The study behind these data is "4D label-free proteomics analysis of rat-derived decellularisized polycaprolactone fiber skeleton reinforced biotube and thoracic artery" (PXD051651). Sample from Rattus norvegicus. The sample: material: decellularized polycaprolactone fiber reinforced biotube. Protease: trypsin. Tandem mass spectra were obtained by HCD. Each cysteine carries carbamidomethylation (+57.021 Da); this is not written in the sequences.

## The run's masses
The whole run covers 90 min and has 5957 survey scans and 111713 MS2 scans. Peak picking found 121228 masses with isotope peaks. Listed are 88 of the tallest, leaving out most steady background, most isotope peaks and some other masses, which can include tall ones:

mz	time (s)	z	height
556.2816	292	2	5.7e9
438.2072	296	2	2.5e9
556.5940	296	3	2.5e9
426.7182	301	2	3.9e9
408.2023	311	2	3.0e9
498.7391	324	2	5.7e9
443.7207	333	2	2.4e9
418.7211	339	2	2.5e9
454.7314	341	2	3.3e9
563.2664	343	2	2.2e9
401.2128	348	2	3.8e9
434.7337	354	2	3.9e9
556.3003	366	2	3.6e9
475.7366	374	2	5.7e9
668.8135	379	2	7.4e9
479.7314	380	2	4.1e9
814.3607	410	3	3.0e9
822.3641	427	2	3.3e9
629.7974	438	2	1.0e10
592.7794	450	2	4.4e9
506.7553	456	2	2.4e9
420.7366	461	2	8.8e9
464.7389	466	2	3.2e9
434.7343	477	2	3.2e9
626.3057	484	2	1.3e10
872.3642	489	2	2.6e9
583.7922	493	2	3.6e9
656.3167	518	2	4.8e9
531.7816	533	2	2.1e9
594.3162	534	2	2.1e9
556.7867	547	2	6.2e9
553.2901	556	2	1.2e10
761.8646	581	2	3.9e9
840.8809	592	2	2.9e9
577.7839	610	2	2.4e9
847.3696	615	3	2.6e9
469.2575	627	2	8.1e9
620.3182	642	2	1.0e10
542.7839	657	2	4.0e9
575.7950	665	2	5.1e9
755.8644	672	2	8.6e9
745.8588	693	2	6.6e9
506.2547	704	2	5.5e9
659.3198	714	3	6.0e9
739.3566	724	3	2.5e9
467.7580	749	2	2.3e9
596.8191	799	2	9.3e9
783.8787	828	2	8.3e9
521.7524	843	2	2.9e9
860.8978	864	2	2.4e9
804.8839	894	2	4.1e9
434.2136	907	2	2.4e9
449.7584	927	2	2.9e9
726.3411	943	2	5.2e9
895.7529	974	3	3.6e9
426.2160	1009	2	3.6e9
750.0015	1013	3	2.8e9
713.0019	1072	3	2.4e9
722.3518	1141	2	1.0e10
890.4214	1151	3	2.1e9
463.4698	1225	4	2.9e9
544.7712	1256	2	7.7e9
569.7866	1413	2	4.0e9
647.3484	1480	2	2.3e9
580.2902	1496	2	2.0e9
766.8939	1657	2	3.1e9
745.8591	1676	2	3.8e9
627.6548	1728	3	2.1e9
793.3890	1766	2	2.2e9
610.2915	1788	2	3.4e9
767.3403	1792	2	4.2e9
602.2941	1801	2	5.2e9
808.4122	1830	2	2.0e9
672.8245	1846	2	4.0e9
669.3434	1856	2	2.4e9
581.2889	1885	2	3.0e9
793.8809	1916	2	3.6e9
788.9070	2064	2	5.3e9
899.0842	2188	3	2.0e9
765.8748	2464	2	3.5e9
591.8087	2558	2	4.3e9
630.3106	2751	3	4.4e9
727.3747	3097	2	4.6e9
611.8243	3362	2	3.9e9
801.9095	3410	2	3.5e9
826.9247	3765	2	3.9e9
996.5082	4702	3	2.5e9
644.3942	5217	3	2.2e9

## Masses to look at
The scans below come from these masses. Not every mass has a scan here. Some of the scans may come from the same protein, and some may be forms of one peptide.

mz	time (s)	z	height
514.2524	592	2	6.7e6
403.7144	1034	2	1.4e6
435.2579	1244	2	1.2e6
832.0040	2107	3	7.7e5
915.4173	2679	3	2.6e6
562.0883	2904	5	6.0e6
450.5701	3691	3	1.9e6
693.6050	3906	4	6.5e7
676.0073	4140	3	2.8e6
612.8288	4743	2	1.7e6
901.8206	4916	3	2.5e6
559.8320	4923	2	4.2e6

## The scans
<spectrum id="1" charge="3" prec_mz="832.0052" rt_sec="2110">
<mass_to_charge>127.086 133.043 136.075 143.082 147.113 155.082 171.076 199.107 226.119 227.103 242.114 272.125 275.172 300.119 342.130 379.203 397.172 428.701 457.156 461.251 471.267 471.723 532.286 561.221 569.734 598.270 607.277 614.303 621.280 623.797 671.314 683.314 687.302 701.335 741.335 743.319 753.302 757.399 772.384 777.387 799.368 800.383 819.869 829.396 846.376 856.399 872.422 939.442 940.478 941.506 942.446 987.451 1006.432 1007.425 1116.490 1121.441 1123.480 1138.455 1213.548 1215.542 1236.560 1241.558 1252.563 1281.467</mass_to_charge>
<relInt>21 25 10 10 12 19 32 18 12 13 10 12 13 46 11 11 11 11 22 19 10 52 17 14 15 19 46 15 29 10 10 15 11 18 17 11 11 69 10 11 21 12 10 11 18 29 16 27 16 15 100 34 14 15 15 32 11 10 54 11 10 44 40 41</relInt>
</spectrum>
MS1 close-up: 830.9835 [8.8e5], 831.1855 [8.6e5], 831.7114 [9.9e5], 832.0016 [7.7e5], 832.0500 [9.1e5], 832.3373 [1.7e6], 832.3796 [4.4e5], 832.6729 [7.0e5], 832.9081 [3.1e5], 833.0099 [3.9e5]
Likeliest peptide: GPVYHEYCDCPEDDPQAWQK
Certainty: very strong, 99%
Also possible: n/a
Source protein: Protein O-glucosyltransferase 3 (Poglut3, Q566E5)
Interpreted peaks: 757.399: y6 | 1213.548: y10 | 607.277: y10++ | 1281.467: b10 | 987.451: y8 | 1121.441: b9 | 133.043: immonium C(cam) | 457.156: int PEDD | 127.086: a2 | 155.082: b2 | 598.270: y10-H2O++ | 461.251: y3 | 846.376: b7 | 532.286: y4 | 872.422: y7 | 1116.490: y9 | 683.314: b6 | 561.221: b9++ | 275.172: y2 | 147.113: y1 | 379.203: y6++ | 342.130: int PED | 136.075: immonium Y

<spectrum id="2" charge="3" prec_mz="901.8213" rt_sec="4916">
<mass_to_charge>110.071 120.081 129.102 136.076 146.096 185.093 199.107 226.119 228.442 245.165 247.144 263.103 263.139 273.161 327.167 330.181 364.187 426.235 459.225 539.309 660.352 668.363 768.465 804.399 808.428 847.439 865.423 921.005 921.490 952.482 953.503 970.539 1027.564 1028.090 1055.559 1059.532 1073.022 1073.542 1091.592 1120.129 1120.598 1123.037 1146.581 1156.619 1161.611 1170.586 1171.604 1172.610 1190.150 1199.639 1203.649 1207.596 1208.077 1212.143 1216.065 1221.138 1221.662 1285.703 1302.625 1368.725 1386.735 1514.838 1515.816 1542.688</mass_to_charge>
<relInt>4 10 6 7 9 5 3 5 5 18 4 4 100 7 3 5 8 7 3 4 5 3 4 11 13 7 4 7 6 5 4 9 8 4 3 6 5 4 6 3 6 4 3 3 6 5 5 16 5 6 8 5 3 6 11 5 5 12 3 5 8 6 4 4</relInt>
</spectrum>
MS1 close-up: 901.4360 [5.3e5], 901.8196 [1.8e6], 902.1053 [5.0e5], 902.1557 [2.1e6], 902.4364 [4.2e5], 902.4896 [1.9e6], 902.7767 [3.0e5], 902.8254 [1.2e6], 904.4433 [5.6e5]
Likeliest peptide: VFIYHGSPTGIITKPTQVLEGTTPF
Certainty: very strong, 99%
Also possible: n/a
Source protein: Integrin subunit alpha 6 (Itga6, A0ABK0LL92)
Interpreted peaks: 263.139: y2 | 1172.610: b11 | 1285.703: b12 | 804.399: b7 | 120.081: immonium F | 970.539: b18++ | 364.187: y3 | 1386.735: b13 | 136.076: immonium Y | 921.005: b17++ | 426.235: int PTQV | 1212.143: b23-H2O++ | 1161.611: b22-H2O++ | 1059.532: b10 | 1514.838: b14 | 1091.592: b20++ | 1171.604: y11-H2O | 1221.138: b23++ | 185.093: int SP | 1368.725: b13-H2O | 660.352: b5 | 247.144: b2 | 110.071: immonium H | 1120.129: b21++ | 327.167: int PTQ | 199.107: int PT | 668.363: int PTQVLE

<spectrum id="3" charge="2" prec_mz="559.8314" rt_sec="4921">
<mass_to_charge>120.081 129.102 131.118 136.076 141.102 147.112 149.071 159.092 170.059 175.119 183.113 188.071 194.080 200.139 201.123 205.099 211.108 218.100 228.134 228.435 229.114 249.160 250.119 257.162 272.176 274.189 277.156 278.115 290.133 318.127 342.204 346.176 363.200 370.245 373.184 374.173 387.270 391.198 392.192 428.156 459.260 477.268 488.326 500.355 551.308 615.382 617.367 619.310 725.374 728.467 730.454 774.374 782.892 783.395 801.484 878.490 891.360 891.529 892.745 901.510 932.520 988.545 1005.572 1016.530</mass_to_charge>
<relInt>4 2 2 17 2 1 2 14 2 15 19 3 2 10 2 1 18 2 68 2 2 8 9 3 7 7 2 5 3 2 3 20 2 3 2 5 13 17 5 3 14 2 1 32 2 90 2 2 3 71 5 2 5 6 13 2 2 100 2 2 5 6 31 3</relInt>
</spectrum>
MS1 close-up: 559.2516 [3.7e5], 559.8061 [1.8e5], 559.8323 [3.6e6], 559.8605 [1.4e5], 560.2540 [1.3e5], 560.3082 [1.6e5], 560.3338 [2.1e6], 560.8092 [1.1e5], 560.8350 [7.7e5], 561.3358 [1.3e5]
Likeliest peptide: LNYLDILVR
Certainty: very strong, 99%
Also possible: n/a
Source protein: Integrin subunit alpha 6 (Itga6, A0ABK0LL92)
Interpreted peaks: 891.529: y7 | 615.382: y5 | 728.467: y6 | 228.134: b2 | 500.355: y4 | 1005.572: y8 | 211.108: b2-NH3 | 136.076: immonium Y | 391.198: b3 | 175.119: y1 | 387.270: y3 | 200.139: a2 | 250.119: int NY-CO | 249.160: int YL-CO | 274.189: y2 | 988.545: y8-NH3 | 278.115: int NY | 374.173: b3-NH3 | 257.162: y2-NH3 | 370.245: y3-NH3 | 342.204: int LDI | 277.156: int YL | 363.200: a3 | 619.310: b5 | 373.184: b3-H2O

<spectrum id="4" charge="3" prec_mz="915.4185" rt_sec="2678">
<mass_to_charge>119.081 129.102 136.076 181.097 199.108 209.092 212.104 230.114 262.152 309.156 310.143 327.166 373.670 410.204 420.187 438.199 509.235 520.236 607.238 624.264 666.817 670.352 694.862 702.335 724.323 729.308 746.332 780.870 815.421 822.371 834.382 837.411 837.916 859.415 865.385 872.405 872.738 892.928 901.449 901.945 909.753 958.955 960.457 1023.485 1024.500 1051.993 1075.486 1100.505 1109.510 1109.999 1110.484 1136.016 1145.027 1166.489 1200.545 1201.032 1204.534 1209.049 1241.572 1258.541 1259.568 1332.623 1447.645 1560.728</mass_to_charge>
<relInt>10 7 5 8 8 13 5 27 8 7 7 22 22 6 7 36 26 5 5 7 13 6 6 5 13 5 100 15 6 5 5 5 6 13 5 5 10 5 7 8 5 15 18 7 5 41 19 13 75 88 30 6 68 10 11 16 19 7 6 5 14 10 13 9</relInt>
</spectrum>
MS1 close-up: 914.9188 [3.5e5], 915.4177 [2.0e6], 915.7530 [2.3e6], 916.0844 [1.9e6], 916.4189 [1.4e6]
Likeliest peptide: EPTQADGEDQILDKEDTLPEEESR
Certainty: very strong, 99%
Also possible: n/a
Source protein: Erythrocyte membrane protein band 4.1-like 2 (Epb41l2, A0A0G2K162)
Interpreted peaks: 746.332: y6 | 1109.510: y19++ | 1145.027: y20++ | 1051.993: y18++ | 438.199: b4-H2O | 230.114: int TQ | 509.235: b5-H2O | 327.166: int PTQ | 373.670: y6++ | 1204.534: y10 | 1075.486: y9 | 960.457: y8 | 780.870: y13++ | 958.955: y16++ | 1259.568: y22++ | 666.817: y11++ | 724.323: y12++ | 209.092: b2-H2O | 1447.645: y12 | 1100.505: y19-H2O++ | 859.415: y7 | 1200.545: y21-NH3++ | 1332.623: y11 | 872.738: y23+++ iso1 | 1166.489: b11-H2O | 1560.728: y13 | 901.945: y15++ iso1 | 199.108: a2 | 262.152: y2 | 1023.485: y17++ | 624.264: b6-H2O | 310.143: b3-H2O | 309.156: int PTQ-H2O | 901.449: y15++ | 1209.049: y21++ | 837.916: y14++ iso1 | 1136.016: y20-H2O++ | 729.308: y6-NH3 | 872.405: y23+++ | 892.928: y15-NH3++ | 837.411: y14++ | 909.753: p-NH3+++ | 520.236: y4 | 212.104: int TQ-H2O

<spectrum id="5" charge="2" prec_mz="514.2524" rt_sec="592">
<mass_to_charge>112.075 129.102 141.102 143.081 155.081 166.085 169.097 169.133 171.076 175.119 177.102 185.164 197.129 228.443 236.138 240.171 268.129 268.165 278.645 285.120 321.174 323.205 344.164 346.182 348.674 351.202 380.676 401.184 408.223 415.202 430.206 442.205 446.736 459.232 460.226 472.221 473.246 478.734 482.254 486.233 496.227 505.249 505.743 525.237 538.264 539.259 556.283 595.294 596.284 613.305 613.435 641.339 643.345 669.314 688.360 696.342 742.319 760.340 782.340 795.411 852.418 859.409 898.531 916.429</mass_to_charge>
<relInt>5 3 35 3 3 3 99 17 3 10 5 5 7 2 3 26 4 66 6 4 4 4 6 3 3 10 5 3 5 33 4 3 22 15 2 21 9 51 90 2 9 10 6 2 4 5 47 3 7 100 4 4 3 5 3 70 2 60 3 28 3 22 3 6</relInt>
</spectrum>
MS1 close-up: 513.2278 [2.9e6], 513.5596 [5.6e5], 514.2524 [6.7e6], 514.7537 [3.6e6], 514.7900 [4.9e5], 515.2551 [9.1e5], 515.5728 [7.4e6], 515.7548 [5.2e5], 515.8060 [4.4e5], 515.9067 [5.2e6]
Likeliest peptide: no confident match

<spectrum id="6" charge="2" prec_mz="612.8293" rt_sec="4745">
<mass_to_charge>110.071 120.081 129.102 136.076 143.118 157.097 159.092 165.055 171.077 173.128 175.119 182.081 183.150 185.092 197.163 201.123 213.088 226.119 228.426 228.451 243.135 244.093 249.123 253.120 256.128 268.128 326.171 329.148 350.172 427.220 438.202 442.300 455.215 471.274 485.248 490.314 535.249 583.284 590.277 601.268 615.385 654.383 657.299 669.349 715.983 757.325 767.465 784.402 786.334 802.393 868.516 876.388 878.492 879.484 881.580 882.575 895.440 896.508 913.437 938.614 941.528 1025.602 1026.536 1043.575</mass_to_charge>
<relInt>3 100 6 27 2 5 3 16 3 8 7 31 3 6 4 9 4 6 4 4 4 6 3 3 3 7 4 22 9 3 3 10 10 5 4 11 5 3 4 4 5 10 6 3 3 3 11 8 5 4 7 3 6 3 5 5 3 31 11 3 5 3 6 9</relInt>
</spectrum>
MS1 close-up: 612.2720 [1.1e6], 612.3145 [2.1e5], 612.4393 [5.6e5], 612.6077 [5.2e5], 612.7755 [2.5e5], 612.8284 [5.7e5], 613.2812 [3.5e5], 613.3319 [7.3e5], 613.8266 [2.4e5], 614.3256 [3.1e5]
Likeliest peptide: KVTLPDLEFY
Certainty: very strong, 99%
Also possible: n/a
Source protein: Protein O-glucosyltransferase 3 (Poglut3, Q566E5)
Interpreted peaks: 120.081: immonium F | 182.081: y1 | 896.508: b8 | 136.076: immonium Y | 329.148: y2 | 767.465: b7 | 455.215: int PDLE | 654.383: b6 | 442.300: b4 | 1043.575: b9 | 201.123: int VT | 173.128: int VT-CO | 868.516: a8 | 878.492: b8-H2O | 185.092: int PD-CO | 326.171: int LPD | 243.135: int LE | 213.088: int PD | 879.484: b8-NH3 | 427.220: int TLPD

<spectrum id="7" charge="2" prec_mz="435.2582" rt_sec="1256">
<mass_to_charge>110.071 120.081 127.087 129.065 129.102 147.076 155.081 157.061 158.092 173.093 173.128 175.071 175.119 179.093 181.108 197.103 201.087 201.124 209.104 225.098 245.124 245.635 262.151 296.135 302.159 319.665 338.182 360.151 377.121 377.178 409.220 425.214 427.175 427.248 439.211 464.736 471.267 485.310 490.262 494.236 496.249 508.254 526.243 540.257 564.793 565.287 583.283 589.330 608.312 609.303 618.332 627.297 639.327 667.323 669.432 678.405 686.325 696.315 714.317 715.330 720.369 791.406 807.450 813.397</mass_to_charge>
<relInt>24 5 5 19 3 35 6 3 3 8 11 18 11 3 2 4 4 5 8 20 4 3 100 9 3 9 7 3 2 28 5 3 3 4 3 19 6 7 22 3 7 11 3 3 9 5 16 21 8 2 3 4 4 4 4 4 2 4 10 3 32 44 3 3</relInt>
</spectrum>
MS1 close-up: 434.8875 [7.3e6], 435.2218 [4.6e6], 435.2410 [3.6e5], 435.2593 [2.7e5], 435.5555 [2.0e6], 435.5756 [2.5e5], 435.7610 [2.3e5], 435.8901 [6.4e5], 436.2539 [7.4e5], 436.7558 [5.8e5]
Likeliest peptide: AEALPLQK
Certainty: weak, 40%
Also possible: KHLIDSR selected as M+1 - very weak, 10%
Source protein: Integrin subunit alpha 6 (Itga6, A0ABK0LL92), if the peptide is right
Interpreted peaks under the best match: 173.093: a2 | 485.310: y4 | 201.087: b2 | 669.432: y6 | 129.102: y1-H2O

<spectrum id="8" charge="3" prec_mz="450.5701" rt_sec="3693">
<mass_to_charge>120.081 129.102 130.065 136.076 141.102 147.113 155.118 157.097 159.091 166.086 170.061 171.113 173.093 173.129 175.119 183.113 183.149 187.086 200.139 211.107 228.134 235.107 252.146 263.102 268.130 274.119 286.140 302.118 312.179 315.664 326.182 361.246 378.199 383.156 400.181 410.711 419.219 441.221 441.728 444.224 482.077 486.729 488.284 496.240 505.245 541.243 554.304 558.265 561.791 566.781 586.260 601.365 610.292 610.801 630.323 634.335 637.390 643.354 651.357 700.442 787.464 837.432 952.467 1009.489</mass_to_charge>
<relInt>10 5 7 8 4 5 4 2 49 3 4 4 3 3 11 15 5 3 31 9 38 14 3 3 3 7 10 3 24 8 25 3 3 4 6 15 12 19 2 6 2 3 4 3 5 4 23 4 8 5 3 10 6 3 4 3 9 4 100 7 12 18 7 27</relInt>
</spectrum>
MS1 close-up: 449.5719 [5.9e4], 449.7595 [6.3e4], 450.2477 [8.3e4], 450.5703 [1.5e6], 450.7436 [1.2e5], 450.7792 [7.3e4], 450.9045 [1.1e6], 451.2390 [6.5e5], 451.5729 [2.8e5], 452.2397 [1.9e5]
Likeliest peptide: INLGDWPLEHR
Certainty: very strong, 99%
Also possible: n/a
Source protein: Protein O-glucosyltransferase 3 (Poglut3, Q566E5)
Interpreted peaks: 651.357: y5 | 159.091: immonium W | 228.134: b2 | 200.139: a2 | 1009.489: y8 | 326.182: y5++ | 312.179: y2 | 554.304: y4 | 441.221: y3 | 837.432: y6 | 410.711: y6-NH3++ | 419.219: y6++ | 175.119: y1 | 286.140: int LGD | 211.107: b2-NH3 | 561.791: y9++ | 952.467: y7 | 400.181: int NLGD | 610.292: y10-NH3++ | 505.245: y8++ | 171.113: int LG | 496.240: b5-NH3 | 634.335: y5-NH3

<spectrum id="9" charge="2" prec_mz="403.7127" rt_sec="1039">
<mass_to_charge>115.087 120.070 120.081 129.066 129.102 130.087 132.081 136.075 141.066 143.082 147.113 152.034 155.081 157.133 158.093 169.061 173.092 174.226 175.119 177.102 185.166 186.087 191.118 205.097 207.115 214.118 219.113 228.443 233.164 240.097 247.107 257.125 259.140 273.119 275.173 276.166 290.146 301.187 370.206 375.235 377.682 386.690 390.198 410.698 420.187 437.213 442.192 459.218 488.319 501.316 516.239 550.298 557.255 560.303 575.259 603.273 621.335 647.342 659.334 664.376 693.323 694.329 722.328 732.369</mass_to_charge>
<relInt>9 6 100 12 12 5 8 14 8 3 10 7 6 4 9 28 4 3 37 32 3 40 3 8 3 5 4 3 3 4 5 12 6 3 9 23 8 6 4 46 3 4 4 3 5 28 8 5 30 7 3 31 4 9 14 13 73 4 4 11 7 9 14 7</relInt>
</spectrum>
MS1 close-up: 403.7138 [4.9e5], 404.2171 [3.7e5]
Likeliest peptide: GQALFDR
Certainty: very strong, 99%
Also possible: n/a
Source protein: Erythrocyte membrane protein band 4.1-like 2 (Epb41l2, A0A0G2K162)
Interpreted peaks: 120.081: immonium F | 621.335: y5 | 186.087: b2 | 175.119: y1 | 550.298: y4 | 437.213: y3 | 169.061: b2-NH3 | 257.125: b3 | 158.093: a2 | 290.146: y2 | 732.369: y6-NH3 | 420.187: y3-NH3 | 240.097: b3-NH3 | 370.206: b4 | 273.119: y2-NH3

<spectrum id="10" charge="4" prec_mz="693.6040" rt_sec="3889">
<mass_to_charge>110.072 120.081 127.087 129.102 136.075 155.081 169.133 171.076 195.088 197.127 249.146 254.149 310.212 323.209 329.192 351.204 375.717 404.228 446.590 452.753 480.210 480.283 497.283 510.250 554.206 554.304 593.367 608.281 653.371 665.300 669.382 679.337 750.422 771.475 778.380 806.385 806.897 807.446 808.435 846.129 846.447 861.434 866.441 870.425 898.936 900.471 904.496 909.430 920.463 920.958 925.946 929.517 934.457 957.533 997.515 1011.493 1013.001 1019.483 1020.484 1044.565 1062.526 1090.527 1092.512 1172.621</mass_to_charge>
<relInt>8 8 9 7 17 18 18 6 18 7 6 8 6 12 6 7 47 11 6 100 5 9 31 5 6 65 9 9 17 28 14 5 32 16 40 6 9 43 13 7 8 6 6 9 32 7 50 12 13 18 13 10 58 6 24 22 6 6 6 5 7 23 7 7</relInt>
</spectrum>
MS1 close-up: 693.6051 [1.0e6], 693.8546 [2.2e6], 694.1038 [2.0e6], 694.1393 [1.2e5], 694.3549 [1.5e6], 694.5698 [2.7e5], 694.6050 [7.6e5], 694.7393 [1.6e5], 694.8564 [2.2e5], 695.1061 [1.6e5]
Likeliest peptide: no peptide assigned

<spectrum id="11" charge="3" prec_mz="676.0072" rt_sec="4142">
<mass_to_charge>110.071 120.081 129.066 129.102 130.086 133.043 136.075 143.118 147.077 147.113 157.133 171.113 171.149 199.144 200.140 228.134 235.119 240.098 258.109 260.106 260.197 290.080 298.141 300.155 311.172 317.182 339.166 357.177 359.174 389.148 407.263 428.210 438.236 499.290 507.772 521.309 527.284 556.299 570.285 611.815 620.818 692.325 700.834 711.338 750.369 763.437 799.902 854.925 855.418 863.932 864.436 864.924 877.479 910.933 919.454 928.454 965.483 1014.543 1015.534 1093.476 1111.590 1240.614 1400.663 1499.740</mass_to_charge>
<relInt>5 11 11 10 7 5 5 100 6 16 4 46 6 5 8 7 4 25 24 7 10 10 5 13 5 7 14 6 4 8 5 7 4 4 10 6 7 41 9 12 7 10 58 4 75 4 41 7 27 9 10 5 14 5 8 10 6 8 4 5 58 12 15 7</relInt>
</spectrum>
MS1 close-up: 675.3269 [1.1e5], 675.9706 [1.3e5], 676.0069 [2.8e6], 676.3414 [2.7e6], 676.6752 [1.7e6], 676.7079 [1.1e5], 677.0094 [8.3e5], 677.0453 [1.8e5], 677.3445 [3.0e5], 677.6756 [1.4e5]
Likeliest peptide: GLEQVVCEPHNEINFLK
Certainty: very strong, 99%
Also possible: n/a
Source protein: Integrin subunit alpha 6 (Itga6, A0ABK0LL92)
Interpreted peaks: 143.118: a2 | 750.369: y12++ | 1111.590: y9 | 700.834: y11++ | 171.113: b2 | 556.299: y9++ | 799.902: y13++ | 855.418: y14-NH3++ | 240.098: int EQ-H2O | 258.109: int EQ | 147.113: y1 | 1400.663: y11 | 339.166: int EQV-H2O | 877.479: y7 | 300.155: b3 | 611.815: y10-H2O++ | 120.081: immonium F | 507.772: y8++ | 864.436: y14++ iso1 | 129.102: y1-H2O | 928.454: y15++ | 290.080: int CE | 692.325: y11-NH3++ | 260.197: y2 | 863.932: y14++ | 919.454: y15-H2O++ | 389.148: int VCE | 200.140: int QV-CO | 1014.543: y8 | 854.925: y14-H2O++ | 260.106: int VC | 527.284: b5 | 1499.740: y12 | 228.134: int QV | 428.210: b4 | 130.086: y1-NH3 | 620.818: y10++ | 521.309: y4 | 357.177: int EQV | 171.149: int VV-CO | 407.263: y3 | 133.043: immonium C(cam) | 110.071: immonium H | 199.144: int VV | 763.437: y6 | 359.174: int VVC | 235.119: int PH | 499.290: a5

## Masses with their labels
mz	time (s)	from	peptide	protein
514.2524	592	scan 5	no label	-
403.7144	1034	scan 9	GQALFDR	Epb41l2
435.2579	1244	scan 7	AEALPLQK (only a guess)	Itga6, if the peptide is right
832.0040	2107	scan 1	GPVYHEYCDCPEDDPQAWQK	Poglut3
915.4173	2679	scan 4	EPTQADGEDQILDKEDTLPEEESR	Epb41l2
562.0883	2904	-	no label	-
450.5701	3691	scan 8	INLGDWPLEHR	Poglut3
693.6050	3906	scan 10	no label	-
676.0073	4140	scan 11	GLEQVVCEPHNEINFLK	Itga6
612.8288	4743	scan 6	KVTLPDLEFY	Poglut3
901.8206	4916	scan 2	VFIYHGSPTGIITKPTQVLEGTTPF	Itga6
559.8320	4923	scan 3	LNYLDILVR	Itga6

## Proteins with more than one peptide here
- Scans 1, 6 and 8: 3 peptides of Protein O-glucosyltransferase 3 (Poglut3, Q566E5). These scans cover residues 134-153 and 229-249 of its 508 residues.
- Scans 2, 3 and 11: 3 peptides of Integrin subunit alpha 6 (Itga6, A0ABK0LL92). These scans cover residues 446-470, 914-930 and 1007-1015 of its 1129 residues. Scan 7 may belong here too.
- Scans 4 and 9: 2 peptides of Erythrocyte membrane protein band 4.1-like 2 (Epb41l2, A0A0G2K162). These scans cover residues 101-124 and 235-241 of its 1048 residues.